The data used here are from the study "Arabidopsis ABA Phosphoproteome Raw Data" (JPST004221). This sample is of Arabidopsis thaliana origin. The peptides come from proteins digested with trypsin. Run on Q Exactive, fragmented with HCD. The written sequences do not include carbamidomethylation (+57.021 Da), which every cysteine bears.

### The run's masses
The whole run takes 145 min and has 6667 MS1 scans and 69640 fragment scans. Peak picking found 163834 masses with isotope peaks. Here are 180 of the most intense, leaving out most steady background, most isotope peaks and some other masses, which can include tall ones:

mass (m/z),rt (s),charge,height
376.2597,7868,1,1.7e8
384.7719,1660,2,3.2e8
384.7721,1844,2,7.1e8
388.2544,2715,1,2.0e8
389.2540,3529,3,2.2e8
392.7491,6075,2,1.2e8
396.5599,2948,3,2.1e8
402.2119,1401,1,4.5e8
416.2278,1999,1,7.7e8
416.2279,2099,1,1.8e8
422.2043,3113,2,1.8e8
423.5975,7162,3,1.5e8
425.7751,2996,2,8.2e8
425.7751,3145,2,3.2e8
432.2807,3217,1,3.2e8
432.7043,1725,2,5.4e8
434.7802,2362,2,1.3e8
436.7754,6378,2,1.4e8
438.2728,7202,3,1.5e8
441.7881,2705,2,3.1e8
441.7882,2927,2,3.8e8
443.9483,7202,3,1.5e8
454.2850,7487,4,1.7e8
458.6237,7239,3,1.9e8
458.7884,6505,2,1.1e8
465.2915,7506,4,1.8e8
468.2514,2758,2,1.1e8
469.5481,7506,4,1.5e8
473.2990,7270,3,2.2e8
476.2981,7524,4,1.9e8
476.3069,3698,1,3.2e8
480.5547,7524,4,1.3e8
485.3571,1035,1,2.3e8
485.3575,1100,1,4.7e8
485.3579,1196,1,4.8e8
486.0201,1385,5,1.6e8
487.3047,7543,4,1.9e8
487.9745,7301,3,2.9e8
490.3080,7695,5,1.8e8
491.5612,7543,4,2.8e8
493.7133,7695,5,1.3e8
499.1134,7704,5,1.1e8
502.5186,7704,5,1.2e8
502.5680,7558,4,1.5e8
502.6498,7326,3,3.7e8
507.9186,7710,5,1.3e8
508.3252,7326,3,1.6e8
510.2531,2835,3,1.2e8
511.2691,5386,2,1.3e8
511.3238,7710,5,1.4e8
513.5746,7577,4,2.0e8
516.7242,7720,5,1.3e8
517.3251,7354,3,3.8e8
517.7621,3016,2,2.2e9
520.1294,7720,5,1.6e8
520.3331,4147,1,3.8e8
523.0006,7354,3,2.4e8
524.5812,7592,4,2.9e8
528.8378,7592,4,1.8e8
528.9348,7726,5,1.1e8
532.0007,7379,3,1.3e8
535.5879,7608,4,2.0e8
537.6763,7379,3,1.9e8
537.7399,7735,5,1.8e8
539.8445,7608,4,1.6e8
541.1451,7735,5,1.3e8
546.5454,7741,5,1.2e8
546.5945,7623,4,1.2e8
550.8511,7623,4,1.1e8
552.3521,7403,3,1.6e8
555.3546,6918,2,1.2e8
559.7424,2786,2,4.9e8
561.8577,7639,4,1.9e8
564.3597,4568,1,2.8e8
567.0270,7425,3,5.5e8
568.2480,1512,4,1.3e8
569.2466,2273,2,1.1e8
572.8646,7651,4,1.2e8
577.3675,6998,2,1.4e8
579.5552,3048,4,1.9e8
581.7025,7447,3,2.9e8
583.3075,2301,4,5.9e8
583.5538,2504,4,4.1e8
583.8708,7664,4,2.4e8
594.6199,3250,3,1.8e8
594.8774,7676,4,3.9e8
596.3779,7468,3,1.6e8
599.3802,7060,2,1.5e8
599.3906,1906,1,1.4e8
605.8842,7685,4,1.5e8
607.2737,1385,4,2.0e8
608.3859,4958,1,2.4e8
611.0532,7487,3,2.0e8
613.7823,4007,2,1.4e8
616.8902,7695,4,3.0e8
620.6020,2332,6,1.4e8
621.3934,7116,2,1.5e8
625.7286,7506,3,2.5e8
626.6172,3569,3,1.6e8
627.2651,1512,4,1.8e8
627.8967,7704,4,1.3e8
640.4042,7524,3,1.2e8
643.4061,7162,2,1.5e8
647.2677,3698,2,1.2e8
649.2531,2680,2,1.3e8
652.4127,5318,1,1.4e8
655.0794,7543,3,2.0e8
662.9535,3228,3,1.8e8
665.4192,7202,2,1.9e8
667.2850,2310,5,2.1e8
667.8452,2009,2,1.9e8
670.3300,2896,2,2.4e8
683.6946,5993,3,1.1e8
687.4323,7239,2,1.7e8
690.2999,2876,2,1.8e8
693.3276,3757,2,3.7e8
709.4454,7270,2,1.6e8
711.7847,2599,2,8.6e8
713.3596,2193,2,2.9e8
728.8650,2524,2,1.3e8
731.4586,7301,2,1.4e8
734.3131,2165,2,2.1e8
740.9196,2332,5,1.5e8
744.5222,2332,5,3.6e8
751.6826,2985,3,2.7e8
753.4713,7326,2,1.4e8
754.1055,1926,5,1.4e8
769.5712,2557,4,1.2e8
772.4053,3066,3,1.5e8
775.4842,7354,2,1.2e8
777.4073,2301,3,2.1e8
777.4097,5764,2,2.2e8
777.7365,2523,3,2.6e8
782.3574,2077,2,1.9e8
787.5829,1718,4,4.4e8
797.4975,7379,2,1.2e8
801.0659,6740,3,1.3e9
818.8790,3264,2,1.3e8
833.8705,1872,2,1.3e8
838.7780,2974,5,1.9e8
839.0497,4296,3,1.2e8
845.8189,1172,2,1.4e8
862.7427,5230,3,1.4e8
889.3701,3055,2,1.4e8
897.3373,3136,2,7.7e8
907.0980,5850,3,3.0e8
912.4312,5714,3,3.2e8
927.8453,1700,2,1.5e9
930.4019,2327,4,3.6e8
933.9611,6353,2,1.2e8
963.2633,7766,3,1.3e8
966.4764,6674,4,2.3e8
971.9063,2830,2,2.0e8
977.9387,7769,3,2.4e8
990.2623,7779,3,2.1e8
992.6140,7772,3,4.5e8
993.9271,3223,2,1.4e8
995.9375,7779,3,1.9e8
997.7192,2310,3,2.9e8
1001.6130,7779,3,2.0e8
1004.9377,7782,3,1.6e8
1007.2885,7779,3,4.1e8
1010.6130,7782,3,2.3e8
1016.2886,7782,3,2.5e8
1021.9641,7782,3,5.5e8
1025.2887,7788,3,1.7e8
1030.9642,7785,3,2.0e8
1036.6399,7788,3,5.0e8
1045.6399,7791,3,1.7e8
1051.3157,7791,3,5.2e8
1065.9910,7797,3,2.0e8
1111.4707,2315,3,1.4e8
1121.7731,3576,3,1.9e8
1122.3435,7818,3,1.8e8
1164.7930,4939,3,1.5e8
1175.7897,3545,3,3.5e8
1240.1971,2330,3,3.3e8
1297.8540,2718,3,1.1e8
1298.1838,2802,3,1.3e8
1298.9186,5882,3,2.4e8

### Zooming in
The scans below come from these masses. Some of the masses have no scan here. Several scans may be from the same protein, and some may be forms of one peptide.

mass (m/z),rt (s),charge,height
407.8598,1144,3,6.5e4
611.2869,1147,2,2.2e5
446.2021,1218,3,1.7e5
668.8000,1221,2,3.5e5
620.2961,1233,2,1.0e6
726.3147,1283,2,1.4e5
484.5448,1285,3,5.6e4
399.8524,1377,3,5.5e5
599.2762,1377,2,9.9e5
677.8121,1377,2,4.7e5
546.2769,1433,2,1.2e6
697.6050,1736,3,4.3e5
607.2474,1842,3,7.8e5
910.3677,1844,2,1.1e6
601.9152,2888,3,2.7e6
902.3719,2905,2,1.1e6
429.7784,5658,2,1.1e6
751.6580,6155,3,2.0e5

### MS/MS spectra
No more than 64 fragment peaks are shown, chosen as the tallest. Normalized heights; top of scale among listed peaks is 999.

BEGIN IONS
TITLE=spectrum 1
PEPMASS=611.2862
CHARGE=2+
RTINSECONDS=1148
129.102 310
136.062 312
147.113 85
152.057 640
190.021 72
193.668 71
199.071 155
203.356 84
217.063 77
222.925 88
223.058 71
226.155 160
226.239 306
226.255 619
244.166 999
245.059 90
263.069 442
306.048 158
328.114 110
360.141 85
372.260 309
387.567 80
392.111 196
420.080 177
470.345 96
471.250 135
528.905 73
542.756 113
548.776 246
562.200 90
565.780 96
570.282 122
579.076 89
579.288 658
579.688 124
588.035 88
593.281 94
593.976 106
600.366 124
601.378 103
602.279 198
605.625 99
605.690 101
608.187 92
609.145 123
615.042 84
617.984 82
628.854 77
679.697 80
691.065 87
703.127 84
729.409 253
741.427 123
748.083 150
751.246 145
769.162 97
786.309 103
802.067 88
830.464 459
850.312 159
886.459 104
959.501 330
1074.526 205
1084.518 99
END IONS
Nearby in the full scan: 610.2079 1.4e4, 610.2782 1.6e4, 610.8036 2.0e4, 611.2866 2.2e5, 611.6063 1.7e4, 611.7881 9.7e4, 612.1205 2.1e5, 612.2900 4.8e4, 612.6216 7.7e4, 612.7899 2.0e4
ID: M[Oxidation]DETEEVKPK
Estimated probability: 99%
Fragment assignments: 129.102 -> y1-18, 147.113 -> y1, 199.071 -> b2-64, 226.155 -> y2-18, 244.166 -> y2, 245.059 -> b2-18, 263.069 -> b2, 328.114 -> b3-64, 360.141 -> ETE internal, 372.260 -> y3, 392.111 -> b3, 471.250 -> y8-18^2+, 579.288 -> parent-64^2+, 600.366 -> y5, 602.279 -> parent-18^2+, 729.409 -> y6, 751.246 -> b6, 786.309 -> b7-64, 830.464 -> y7, 850.312 -> b7, 959.501 -> y8, 1074.526 -> y9

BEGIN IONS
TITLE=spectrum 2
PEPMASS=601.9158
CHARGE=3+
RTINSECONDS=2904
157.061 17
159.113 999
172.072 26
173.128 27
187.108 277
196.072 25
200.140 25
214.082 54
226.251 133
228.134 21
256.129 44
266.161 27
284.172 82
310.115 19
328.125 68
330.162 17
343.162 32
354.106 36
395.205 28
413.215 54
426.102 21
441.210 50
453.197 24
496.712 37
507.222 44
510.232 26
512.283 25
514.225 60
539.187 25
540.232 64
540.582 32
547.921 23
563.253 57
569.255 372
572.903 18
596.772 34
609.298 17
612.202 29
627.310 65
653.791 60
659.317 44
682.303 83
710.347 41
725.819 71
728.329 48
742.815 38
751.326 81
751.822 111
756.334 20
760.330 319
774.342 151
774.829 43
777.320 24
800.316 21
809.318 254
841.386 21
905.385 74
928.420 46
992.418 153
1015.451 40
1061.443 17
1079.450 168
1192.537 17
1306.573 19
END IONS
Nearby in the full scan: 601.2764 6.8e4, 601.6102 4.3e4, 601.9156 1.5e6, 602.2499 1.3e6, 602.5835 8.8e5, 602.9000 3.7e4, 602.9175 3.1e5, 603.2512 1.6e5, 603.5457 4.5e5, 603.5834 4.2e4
ID: SVS[Phospho]SGNLSSMDM[Oxidation]VEHK
Estimated probability: 99%
Fragment assignments: 159.113 -> a2, 172.072 -> GN internal, 187.108 -> b2, 200.140 -> NL-28 internal, 228.134 -> NL internal, 256.129 -> b3-98, 266.161 -> y2-18, 284.172 -> y2, 330.162 -> y5^2+, 343.162 -> b4-98, 354.106 -> b3, 395.205 -> y3-18, 413.215 -> y3, 426.102 -> S[Phospho]SGN internal, 453.197 -> y7^2+, 496.712 -> y8^2+, 512.283 -> y4, 514.225 -> b6-98, 540.232 -> y9^2+, 569.255 -> parent-98^3+, 572.903 -> y15^3+, 596.772 -> y10^2+, 612.202 -> b6, 627.310 -> b7-98, 653.791 -> y11^2+, 659.317 -> y5, 682.303 -> y12^2+, 710.347 -> y6-64, 725.819 -> y13^2+, 756.334 -> y6-18, 760.330 -> y14-98^2+, 774.342 -> y6, 777.320 -> y14-64^2+, 800.316 -> y14-18^2+, 809.318 -> y14^2+, 841.386 -> y7-64, 905.385 -> y7, 928.420 -> y8-64, 992.418 -> y8, 1015.451 -> y9-64, 1061.443 -> y9-18, 1079.450 -> y9, 1192.537 -> y10, 1306.573 -> y11

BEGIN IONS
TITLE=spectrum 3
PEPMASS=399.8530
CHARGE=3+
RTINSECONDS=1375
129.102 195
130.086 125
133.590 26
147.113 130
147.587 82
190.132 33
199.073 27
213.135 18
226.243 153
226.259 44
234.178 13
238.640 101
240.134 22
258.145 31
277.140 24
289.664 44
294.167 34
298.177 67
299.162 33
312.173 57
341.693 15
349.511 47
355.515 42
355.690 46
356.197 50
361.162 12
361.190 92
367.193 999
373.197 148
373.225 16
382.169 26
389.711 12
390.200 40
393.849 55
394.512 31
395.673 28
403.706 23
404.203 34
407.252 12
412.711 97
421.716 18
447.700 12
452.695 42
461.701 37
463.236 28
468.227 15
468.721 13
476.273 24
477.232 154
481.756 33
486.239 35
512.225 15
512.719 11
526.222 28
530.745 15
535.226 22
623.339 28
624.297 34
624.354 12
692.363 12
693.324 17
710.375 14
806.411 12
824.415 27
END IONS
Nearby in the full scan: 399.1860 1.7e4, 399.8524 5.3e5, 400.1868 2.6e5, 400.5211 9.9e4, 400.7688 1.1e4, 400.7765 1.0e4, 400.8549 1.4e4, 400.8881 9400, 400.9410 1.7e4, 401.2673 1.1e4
ID: HRLS[Phospho]FSNEK
Estimated probability: 99%
Fragment assignments: 129.102 -> y1-18, 130.086 -> y1-17, 147.113 -> y1, 147.587 -> b2^2+, 238.640 -> b4-98^2+, 258.145 -> y2-18, 277.140 -> b2-17, 294.167 -> b2, 312.173 -> b5-98^2+, 355.690 -> b6-98^2+, 361.162 -> b5^2+, 367.193 -> parent-98^3+, 390.200 -> y3, 393.849 -> parent-18^3+, 395.673 -> b6-18^2+, 403.706 -> y7-98^2+, 407.252 -> b3, 412.711 -> b7-98^2+, 452.695 -> y7^2+, 461.701 -> b7^2+, 476.273 -> b4-98, 477.232 -> y4, 481.756 -> y8-98^2+, 526.222 -> b8^2+, 530.745 -> y8^2+, 623.339 -> b5-98, 624.297 -> y5, 693.324 -> y6-98, 710.375 -> b6-98, 806.411 -> y7-98, 824.415 -> b7-98

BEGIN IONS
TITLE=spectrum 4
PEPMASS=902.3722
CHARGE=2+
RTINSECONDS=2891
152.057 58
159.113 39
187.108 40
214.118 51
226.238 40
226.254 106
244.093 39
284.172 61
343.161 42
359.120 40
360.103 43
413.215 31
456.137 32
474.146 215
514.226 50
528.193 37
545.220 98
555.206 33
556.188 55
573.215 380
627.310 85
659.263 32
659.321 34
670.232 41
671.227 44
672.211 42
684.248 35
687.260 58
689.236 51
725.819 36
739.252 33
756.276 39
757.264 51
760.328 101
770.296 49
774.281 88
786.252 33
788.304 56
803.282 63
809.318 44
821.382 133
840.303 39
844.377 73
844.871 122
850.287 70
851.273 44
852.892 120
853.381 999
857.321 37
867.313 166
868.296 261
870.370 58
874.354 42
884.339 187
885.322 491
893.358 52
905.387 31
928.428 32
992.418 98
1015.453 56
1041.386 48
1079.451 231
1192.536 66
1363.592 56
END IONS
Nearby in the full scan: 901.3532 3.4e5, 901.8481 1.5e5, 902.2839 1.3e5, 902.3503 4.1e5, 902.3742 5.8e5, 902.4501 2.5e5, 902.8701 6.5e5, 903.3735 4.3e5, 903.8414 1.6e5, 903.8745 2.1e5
The same neutral mass as scan 2, at another charge and at about the same time. The peaks in common include that scan's y3, y5, y7, y8, y9, y10, y13^2+ and y14^2+.
ID: SVS[Phospho]SGNLSSMDM[Oxidation]VEHK
Estimated probability: 80%
Other contenders: SVSS[Phospho]GNLSSMDM[Oxidation]VEHK 15%
Localization is not certain.
Fragment assignments, taking the likeliest candidate: 159.113 -> a2, 187.108 -> b2, 284.172 -> y2, 343.161 -> b4-98, 413.215 -> y3, 514.226 -> b6-98, 627.310 -> b7-98, 659.321 -> y5, 725.819 -> y13^2+, 760.328 -> y14-98^2+, 809.318 -> y14^2+, 853.381 -> parent-98^2+, 870.370 -> parent-64^2+, 893.358 -> parent-18^2+, 905.387 -> y7, 992.418 -> y8, 1015.453 -> y9-64, 1079.451 -> y9, 1192.536 -> y10, 1363.592 -> y12

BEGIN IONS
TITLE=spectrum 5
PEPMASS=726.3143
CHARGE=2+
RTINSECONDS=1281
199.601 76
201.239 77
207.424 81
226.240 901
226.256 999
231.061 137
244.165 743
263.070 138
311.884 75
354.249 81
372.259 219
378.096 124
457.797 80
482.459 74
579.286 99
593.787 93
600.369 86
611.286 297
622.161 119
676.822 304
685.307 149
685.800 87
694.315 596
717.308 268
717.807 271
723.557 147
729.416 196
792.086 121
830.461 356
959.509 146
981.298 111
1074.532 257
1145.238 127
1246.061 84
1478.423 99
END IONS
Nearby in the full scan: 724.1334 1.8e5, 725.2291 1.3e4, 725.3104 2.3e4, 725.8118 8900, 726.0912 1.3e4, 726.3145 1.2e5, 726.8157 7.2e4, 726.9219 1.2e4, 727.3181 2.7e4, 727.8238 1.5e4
Relative to scan 1, this peptide measures about 230.06 Da heavier. The peaks in common include that scan's y2, y3, y5, y6, y7, y8 and y9. Moved by the same mass: that scan's b3 to 622.161 (b5 here), b6 to 981.298 (b8 here).
ID: DDM[Oxidation]DETEEVKPK
Estimated probability: 99%
Fragment assignments: 231.061 -> b2, 244.165 -> y2, 263.070 -> DM[Oxidation] internal, 354.249 -> y3-18, 372.259 -> y3, 378.096 -> b3, 579.286 -> y10-64^2+, 600.369 -> y5, 611.286 -> y10^2+, 622.161 -> b5, 694.315 -> parent-64^2+, 717.308 -> parent-18^2+, 717.807 -> parent-17^2+, 729.416 -> y6, 830.461 -> y7, 959.509 -> y8, 981.298 -> b8, 1074.532 -> y9

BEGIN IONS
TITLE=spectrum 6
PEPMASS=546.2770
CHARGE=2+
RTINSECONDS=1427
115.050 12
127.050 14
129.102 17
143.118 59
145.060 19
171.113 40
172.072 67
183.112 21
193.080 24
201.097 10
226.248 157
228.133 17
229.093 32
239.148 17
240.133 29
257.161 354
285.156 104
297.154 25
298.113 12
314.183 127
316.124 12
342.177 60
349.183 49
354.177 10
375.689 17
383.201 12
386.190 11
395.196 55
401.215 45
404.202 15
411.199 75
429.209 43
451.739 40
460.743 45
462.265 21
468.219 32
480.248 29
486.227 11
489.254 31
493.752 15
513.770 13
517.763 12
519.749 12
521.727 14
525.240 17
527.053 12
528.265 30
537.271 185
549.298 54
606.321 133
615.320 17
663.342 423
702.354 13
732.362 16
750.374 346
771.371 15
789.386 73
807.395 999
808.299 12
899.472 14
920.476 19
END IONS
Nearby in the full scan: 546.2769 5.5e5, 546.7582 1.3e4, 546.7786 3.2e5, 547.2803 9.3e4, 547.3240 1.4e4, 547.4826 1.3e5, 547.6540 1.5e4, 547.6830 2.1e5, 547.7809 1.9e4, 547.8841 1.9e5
ID: unknown

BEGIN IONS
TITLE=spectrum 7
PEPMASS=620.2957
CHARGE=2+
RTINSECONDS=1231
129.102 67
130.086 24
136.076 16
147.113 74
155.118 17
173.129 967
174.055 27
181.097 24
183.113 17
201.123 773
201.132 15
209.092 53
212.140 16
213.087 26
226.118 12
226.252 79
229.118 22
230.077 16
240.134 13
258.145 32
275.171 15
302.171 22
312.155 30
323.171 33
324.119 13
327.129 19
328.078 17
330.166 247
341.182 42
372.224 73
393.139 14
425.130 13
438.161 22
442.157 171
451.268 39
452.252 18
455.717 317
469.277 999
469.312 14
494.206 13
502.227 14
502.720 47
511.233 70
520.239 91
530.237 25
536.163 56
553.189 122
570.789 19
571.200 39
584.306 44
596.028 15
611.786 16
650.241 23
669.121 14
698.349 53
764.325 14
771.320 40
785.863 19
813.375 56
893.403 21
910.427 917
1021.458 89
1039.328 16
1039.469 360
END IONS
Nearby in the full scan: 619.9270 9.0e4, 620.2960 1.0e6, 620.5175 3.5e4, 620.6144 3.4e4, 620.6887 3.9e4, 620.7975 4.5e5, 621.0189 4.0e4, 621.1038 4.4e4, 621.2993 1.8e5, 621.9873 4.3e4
ID: TVEPDNDPPQK
Estimated probability: 99%
Fragment assignments: 129.102 -> y1-18, 130.086 -> y1-17, 147.113 -> y1, 173.129 -> a2, 183.113 -> b2-18, 201.123 -> b2, 213.087 -> PD internal, 226.118 -> PQ internal, 229.118 -> VE internal, 230.077 -> DN internal, 258.145 -> y2-17, 275.171 -> y2, 302.171 -> a3, 312.155 -> b3-18, 323.171 -> PPQ internal, 327.129 -> PDN internal, 330.166 -> b3, 372.224 -> y3, 442.157 -> PDND internal, 451.268 -> y4-18, 452.252 -> y4-17, 455.717 -> y8^2+, 469.277 -> y4, 511.233 -> y9-18^2+, 520.239 -> y9^2+, 584.306 -> y5, 611.786 -> parent-17^2+, 698.349 -> y6, 771.320 -> b7, 813.375 -> y7, 893.403 -> y8-17, 910.427 -> y8, 1021.458 -> y9-18, 1039.469 -> y9

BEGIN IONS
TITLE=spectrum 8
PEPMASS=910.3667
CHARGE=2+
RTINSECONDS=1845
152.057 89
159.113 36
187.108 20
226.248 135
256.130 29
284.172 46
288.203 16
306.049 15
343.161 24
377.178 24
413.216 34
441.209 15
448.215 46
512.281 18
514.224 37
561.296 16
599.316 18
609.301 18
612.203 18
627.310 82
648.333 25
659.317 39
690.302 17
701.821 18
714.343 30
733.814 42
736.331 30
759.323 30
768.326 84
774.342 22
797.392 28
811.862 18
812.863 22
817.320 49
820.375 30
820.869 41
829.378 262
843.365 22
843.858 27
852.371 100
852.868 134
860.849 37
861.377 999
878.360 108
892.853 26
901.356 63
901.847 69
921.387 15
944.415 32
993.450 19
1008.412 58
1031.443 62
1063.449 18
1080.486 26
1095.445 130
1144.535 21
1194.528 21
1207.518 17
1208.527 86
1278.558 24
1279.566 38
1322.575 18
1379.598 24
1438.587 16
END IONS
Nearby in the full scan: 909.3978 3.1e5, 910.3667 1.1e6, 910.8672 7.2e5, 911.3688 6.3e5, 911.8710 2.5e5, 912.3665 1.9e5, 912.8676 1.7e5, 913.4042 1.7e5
Against scan 2, this peptide measures about 15.99 Da heavier. Recurring here: scan 2's b2, b6, y2, y3, y4, y5 and y6. Shifted by that mass: scan 2's y7 to 921.387, y8 to 1008.412, y9 to 1095.445, y10 to 1208.527, y11 to 1322.575.
ID: SVS[Phospho]SGNLSSM[Oxidation]DM[Oxidation]VEHK
Estimated probability: 95%
Fragment assignments: 159.113 -> a2, 187.108 -> b2, 256.130 -> b3-98, 284.172 -> y2, 343.161 -> b4-98, 413.216 -> y3, 512.281 -> y4, 514.224 -> b6-98, 612.203 -> b6, 627.310 -> b7-98, 659.317 -> y5, 690.302 -> y12^2+, 701.821 -> y13-64^2+, 714.343 -> b8-98, 733.814 -> y13^2+, 768.326 -> y14-98^2+, 774.342 -> y6, 817.320 -> y14^2+, 861.377 -> parent-98^2+, 901.356 -> parent-18^2+, 901.847 -> parent-17^2+, 921.387 -> y7, 944.415 -> y8-64, 1008.412 -> y8, 1031.443 -> y9-64, 1063.449 -> b11-98, 1095.445 -> y9, 1144.535 -> y10-64, 1208.527 -> y10, 1322.575 -> y11, 1379.598 -> y12, 1438.587 -> b14-98

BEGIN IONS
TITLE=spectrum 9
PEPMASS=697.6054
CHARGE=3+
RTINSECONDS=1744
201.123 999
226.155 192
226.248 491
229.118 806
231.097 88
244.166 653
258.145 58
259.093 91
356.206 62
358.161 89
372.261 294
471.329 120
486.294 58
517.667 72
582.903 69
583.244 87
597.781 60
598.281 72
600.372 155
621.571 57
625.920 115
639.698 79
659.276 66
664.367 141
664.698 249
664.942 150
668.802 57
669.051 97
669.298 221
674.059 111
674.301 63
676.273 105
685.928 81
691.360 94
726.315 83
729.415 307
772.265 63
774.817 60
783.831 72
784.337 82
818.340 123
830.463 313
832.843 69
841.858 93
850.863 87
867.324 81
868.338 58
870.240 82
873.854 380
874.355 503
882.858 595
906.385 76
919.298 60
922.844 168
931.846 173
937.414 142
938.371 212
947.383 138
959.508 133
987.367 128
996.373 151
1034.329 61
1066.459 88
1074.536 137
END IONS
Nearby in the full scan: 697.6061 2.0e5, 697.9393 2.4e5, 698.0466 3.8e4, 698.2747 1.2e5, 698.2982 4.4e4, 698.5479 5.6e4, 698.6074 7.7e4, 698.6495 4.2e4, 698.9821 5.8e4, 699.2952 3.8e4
Against scan 5, the neutral mass is about 639.18 Da heavier. The peaks in common include that scan's y2, y3, y5, y6, y7, y8 and y9. Moved by the same mass: scan 5's b2 to 870.240 (b7 here).
ID: VEES[Phospho]DDDM[Oxidation]DETEEVKPK
Estimated probability: 99%
Fragment assignments: 201.123 -> a2, 226.155 -> y2-18, 229.118 -> b2, 231.097 -> ET internal, 244.166 -> y2, 259.093 -> EE internal, 356.206 -> y6-18^2+, 358.161 -> b3, 372.261 -> y3, 471.329 -> y4, 600.372 -> y5, 621.571 -> y15^3+, 664.942 -> parent-98^3+, 668.802 -> y11^2+, 676.273 -> parent-64^3+, 726.315 -> y12^2+, 729.415 -> y6, 772.265 -> b7-98, 774.817 -> y13-18^2+, 783.831 -> y13^2+, 784.337 -> y13^2+ isotope, 818.340 -> y14-98^2+, 830.463 -> y7, 867.324 -> y14^2+, 870.240 -> b7, 882.858 -> y15-98^2+, 919.298 -> b8-98, 922.844 -> y15-18^2+, 931.846 -> y15^2+, 947.383 -> y16-98^2+, 959.508 -> y8, 987.367 -> y16-18^2+, 996.373 -> y16^2+, 1034.329 -> b9-98, 1074.536 -> y9

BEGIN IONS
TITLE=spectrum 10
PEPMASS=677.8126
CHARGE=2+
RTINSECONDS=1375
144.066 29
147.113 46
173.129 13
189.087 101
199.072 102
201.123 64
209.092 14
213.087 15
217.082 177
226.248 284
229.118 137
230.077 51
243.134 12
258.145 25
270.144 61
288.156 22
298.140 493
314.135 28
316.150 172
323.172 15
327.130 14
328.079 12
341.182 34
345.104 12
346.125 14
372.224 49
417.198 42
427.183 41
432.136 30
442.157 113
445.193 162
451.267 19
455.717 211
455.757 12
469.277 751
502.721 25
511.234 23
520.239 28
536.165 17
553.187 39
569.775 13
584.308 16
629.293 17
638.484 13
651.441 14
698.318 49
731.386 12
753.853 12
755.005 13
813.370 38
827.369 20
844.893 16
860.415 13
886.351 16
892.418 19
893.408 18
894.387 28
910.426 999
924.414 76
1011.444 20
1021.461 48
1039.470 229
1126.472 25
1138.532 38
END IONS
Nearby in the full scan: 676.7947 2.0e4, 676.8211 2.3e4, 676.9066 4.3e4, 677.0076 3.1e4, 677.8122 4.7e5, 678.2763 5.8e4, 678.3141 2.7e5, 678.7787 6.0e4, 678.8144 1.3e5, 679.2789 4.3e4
Against scan 7, this peptide measures about 115.03 Da heavier. The peaks in common include scan 7's y3, y4, y5, y7, y8, y8^2+, y9 and y9^2+. Moved by the same mass: scan 7's b2 to 316.150 (b3 here), b3 to 445.193 (b4 here), b7 to 886.351 (b8 here).
ID: DTVEPDNDPPQK
Estimated probability: 99%
Fragment assignments: 147.113 -> y1, 173.129 -> TV-28 internal, 189.087 -> a2, 199.072 -> b2-18, 201.123 -> TV internal, 213.087 -> PD internal, 217.082 -> b2, 229.118 -> VE internal, 230.077 -> DN internal, 258.145 -> y2-17, 288.156 -> a3, 298.140 -> b3-18, 316.150 -> b3, 323.172 -> PPQ internal, 327.130 -> PDN internal, 345.104 -> DND internal, 372.224 -> y3, 417.198 -> a4, 427.183 -> b4-18, 442.157 -> PDND internal, 445.193 -> b4, 451.267 -> y4-18, 455.717 -> y8^2+, 469.277 -> y4, 511.234 -> y9-18^2+, 520.239 -> y9^2+, 569.775 -> y10^2+, 584.308 -> y5, 813.370 -> y7, 886.351 -> b8, 892.418 -> y8-18, 893.408 -> y8-17, 910.426 -> y8, 1021.461 -> y9-18, 1039.470 -> y9, 1138.532 -> y10

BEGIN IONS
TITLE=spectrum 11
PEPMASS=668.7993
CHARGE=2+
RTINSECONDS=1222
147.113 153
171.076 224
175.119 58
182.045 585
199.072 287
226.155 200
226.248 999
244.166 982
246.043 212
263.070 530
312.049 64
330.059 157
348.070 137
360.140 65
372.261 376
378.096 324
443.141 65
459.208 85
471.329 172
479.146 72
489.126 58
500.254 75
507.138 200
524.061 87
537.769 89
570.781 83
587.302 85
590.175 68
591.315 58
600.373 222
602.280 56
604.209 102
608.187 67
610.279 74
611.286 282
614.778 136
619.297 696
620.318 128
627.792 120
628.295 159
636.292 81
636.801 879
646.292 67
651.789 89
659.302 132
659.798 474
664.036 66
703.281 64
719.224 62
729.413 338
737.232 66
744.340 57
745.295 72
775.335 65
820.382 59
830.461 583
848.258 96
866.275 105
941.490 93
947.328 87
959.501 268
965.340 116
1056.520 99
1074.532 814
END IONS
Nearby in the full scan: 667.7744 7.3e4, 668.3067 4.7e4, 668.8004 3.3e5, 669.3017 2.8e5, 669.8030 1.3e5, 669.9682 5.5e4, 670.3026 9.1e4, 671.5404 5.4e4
Against scan 1, the neutral mass is about 115.03 Da heavier. Recurring here: scan 1's y1, y2, y3, y5, y6, y7, y8 and y9. Shifted by that mass: scan 1's b2 to 378.096 (b3 here), b3 to 507.138 (b4 here), b6 to 866.275 (b7 here), b7 to 965.340 (b8 here).
ID: DM[Oxidation]DETEEVKPK
Estimated probability: 99%
Fragment assignments: 147.113 -> y1, 199.072 -> b2-64, 226.155 -> y2-18, 244.166 -> y2, 263.070 -> b2, 360.140 -> ETE internal, 372.261 -> y3, 378.096 -> b3, 443.141 -> b4-64, 459.208 -> TEEV internal, 471.329 -> y4, 479.146 -> a4, 489.126 -> b4-18, 507.138 -> b4, 537.769 -> y9^2+, 590.175 -> b5-18, 600.373 -> y5, 602.280 -> y10-18^2+, 608.187 -> b5, 611.286 -> y10^2+, 636.801 -> parent-64^2+, 659.798 -> parent-18^2+, 719.224 -> b6-18, 729.413 -> y6, 737.232 -> b6, 830.461 -> y7, 848.258 -> b7-18, 866.275 -> b7, 941.490 -> y8-18, 947.328 -> b8-18, 959.501 -> y8, 965.340 -> b8, 1056.520 -> y9-18, 1074.532 -> y9

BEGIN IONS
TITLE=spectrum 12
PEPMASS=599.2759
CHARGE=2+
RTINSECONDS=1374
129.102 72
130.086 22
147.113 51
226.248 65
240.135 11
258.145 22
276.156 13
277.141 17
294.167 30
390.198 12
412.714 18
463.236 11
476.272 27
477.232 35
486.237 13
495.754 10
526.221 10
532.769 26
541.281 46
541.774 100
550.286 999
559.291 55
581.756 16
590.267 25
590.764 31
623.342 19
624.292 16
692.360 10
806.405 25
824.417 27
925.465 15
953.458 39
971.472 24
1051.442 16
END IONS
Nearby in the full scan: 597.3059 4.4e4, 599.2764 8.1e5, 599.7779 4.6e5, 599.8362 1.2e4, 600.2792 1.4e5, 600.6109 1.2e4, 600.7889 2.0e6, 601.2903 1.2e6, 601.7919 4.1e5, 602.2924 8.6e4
Same neutral mass as scan 3, in a different charge state and at about the same time. Shared peaks include scan 3's b2, b8^2+, y1, y3, y4 and y5.
ID: HRLS[Phospho]FSNEK
Estimated probability: 95%
Fragment assignments: 129.102 -> y1-18, 130.086 -> y1-17, 147.113 -> y1, 258.145 -> y2-18, 276.156 -> y2, 277.141 -> b2-17, 294.167 -> b2, 390.198 -> y3, 412.714 -> b7-98^2+, 476.272 -> b4-98, 477.232 -> y4, 526.221 -> b8^2+, 550.286 -> parent-98^2+, 590.267 -> parent-18^2+, 590.764 -> parent-17^2+, 623.342 -> b5-98, 624.292 -> y5, 806.405 -> y7-98, 824.417 -> b7-98, 953.458 -> b8-98, 1051.442 -> b8

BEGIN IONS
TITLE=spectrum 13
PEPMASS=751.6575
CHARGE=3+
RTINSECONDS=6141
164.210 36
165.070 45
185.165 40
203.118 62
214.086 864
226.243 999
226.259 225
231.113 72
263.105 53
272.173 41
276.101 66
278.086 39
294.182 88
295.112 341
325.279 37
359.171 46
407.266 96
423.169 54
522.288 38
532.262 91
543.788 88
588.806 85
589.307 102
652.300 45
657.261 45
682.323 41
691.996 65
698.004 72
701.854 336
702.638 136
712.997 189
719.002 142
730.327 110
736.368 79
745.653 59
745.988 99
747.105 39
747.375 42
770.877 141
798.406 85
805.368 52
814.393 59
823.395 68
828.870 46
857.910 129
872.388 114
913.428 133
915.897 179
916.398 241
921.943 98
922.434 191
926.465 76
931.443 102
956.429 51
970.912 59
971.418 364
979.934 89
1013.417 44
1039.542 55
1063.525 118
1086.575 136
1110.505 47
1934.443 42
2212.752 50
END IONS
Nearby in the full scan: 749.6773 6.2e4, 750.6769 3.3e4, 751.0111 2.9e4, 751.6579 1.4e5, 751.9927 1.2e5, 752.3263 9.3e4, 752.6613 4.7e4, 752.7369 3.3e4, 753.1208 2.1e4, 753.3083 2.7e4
ID: FM[Oxidation]QSSSS[Phospho]PEIHQFEDLFK
Estimated probability: 95%
Fragment assignments: 231.113 -> b2-64, 294.182 -> y2, 295.112 -> b2, 359.171 -> b3-64, 407.266 -> y3, 423.169 -> b3, 522.288 -> y4, 532.262 -> y8^2+, 588.806 -> y9^2+, 589.307 -> y9^2+ isotope, 701.854 -> y11^2+, 702.638 -> y17^3+, 719.002 -> parent-98^3+, 730.327 -> parent-64^3+, 736.368 -> y12-98^2+, 745.653 -> parent-18^3+, 745.988 -> parent-17^3+, 798.406 -> y6, 823.395 -> y14-98^2+, 828.870 -> y13^2+, 872.388 -> y14^2+, 915.897 -> y15^2+, 916.398 -> y15^2+ isotope, 926.465 -> y7, 971.418 -> y16-17^2+, 979.934 -> y16^2+, 1063.525 -> y8

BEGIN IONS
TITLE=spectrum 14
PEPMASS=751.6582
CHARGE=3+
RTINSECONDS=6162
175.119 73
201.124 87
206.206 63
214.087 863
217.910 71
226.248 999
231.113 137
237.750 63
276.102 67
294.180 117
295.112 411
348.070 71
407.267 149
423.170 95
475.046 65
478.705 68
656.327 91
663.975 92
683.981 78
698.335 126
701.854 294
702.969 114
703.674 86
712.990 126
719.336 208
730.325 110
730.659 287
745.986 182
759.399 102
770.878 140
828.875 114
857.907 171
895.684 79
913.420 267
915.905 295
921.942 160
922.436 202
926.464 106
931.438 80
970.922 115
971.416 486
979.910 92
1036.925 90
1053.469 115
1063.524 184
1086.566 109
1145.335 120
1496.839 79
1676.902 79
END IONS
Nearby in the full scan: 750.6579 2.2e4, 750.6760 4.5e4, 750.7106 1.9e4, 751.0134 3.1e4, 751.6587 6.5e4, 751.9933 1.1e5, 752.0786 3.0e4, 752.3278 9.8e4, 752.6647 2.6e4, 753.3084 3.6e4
Same precursor as scan 13 and at about the same time. Recurring here: that scan's b3, y2, y3, y7, y8, y11^2+, y13^2+ and y15^2+.
ID: FM[Oxidation]QSSSS[Phospho]PEIHQFEDLFK
Estimated probability: 70%
Other contenders: FM[Oxidation]QSSS[Phospho]SPEIHQFEDLFK 20%
Localization is not certain.
Fragment assignments, taking the likeliest candidate: 231.113 -> b2-64, 294.180 -> y2, 295.112 -> b2, 407.267 -> y3, 423.170 -> b3, 701.854 -> y11^2+, 730.325 -> parent-64^3+, 745.986 -> parent-17^3+, 828.875 -> y13^2+, 915.905 -> y15^2+, 926.464 -> y7, 970.922 -> y16-18^2+, 971.416 -> y16-17^2+, 1063.524 -> y8

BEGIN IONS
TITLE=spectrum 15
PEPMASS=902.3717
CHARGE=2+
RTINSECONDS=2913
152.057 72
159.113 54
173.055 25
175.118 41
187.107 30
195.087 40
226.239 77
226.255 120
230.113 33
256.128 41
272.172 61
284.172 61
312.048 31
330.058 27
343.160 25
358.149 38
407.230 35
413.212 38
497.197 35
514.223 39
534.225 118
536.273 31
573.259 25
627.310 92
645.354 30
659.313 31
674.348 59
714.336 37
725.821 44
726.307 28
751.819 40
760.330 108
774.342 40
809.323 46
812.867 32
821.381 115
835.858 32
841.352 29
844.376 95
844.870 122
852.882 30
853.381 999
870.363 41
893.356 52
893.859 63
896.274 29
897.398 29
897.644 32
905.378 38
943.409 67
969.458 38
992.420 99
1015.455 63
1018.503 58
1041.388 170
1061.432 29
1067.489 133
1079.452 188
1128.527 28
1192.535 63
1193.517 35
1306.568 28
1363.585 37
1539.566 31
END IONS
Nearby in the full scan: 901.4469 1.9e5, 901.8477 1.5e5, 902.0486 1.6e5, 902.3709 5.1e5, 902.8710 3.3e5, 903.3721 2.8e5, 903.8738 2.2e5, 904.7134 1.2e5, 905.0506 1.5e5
The same neutral mass as scan 2, in a different charge state and at about the same time. The peaks in common include that scan's y6, y7, y8, y9, y10, y11, y13^2+ and y14^2+.
ID: SVS[Phospho]SGNLSSMDM[Oxidation]VEHK
Estimated probability: 95%
Fragment assignments: 159.113 -> a2, 187.107 -> b2, 256.128 -> b3-98, 284.172 -> y2, 343.160 -> b4-98, 413.212 -> y3, 514.223 -> b6-98, 627.310 -> b7-98, 659.313 -> y5, 714.336 -> b8-98, 725.821 -> y13^2+, 760.330 -> y14-98^2+, 774.342 -> y6, 809.323 -> y14^2+, 853.381 -> parent-98^2+, 870.363 -> parent-64^2+, 893.356 -> parent-18^2+, 893.859 -> parent-17^2+, 905.378 -> y7, 992.420 -> y8, 1015.455 -> y9-64, 1061.432 -> y9-18, 1079.452 -> y9, 1128.527 -> y10-64, 1192.535 -> y10, 1306.568 -> y11, 1363.585 -> y12

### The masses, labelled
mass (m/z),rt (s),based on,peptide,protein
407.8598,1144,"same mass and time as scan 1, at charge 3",M[Oxidation]DETEEVKPK,At4g22670
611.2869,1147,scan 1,M[Oxidation]DETEEVKPK,At4g22670
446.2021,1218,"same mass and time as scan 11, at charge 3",DM[Oxidation]DETEEVKPK,At4g22670
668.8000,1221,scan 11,DM[Oxidation]DETEEVKPK,At4g22670
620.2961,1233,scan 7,TVEPDNDPPQK,At4g22670
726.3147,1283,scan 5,DDM[Oxidation]DETEEVKPK,At4g22670
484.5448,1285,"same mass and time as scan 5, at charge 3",DDM[Oxidation]DETEEVKPK,At4g22670
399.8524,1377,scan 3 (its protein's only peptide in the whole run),HRLS[Phospho]FSNEK,GUX3 (rests on one peptide)
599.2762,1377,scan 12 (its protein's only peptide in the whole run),HRLS[Phospho]FSNEK,GUX3 (rests on one peptide)
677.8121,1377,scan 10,DTVEPDNDPPQK,At4g22670
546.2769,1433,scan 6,unknown,-
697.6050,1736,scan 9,VEES[Phospho]DDDM[Oxidation]DETEEVKPK,At4g22670
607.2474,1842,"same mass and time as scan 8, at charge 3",SVS[Phospho]SGNLSSM[Oxidation]DM[Oxidation]VEHK,CCT motif family protein (Q9SUE8)
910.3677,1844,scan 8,SVS[Phospho]SGNLSSM[Oxidation]DM[Oxidation]VEHK,CCT motif family protein (Q9SUE8)
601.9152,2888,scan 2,SVS[Phospho]SGNLSSMDM[Oxidation]VEHK,CCT motif family protein (Q9SUE8)
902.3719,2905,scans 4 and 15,SVS[Phospho]SGNLSSMDM[Oxidation]VEHK,CCT motif family protein (Q9SUE8)
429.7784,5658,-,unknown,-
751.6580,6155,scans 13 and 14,FM[Oxidation]QSSSS[Phospho]PEIHQFEDLFK,CCT motif family protein (Q9SUE8)

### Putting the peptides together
- Scans 1, 5, 7, 9, 10 and 11: 6 peptides of FAM10 family protein At4g22670 (At4g22670, Q93YR3). These scans cover residues 60-76 and 96-107 of its 441 residues.
- Scans 2, 4, 8, 13, 14 and 15: 2 peptides of CCT motif family protein (At4g27900, Q9SUE8). These scans cover residues 11-28 and 146-161 of its 261 residues.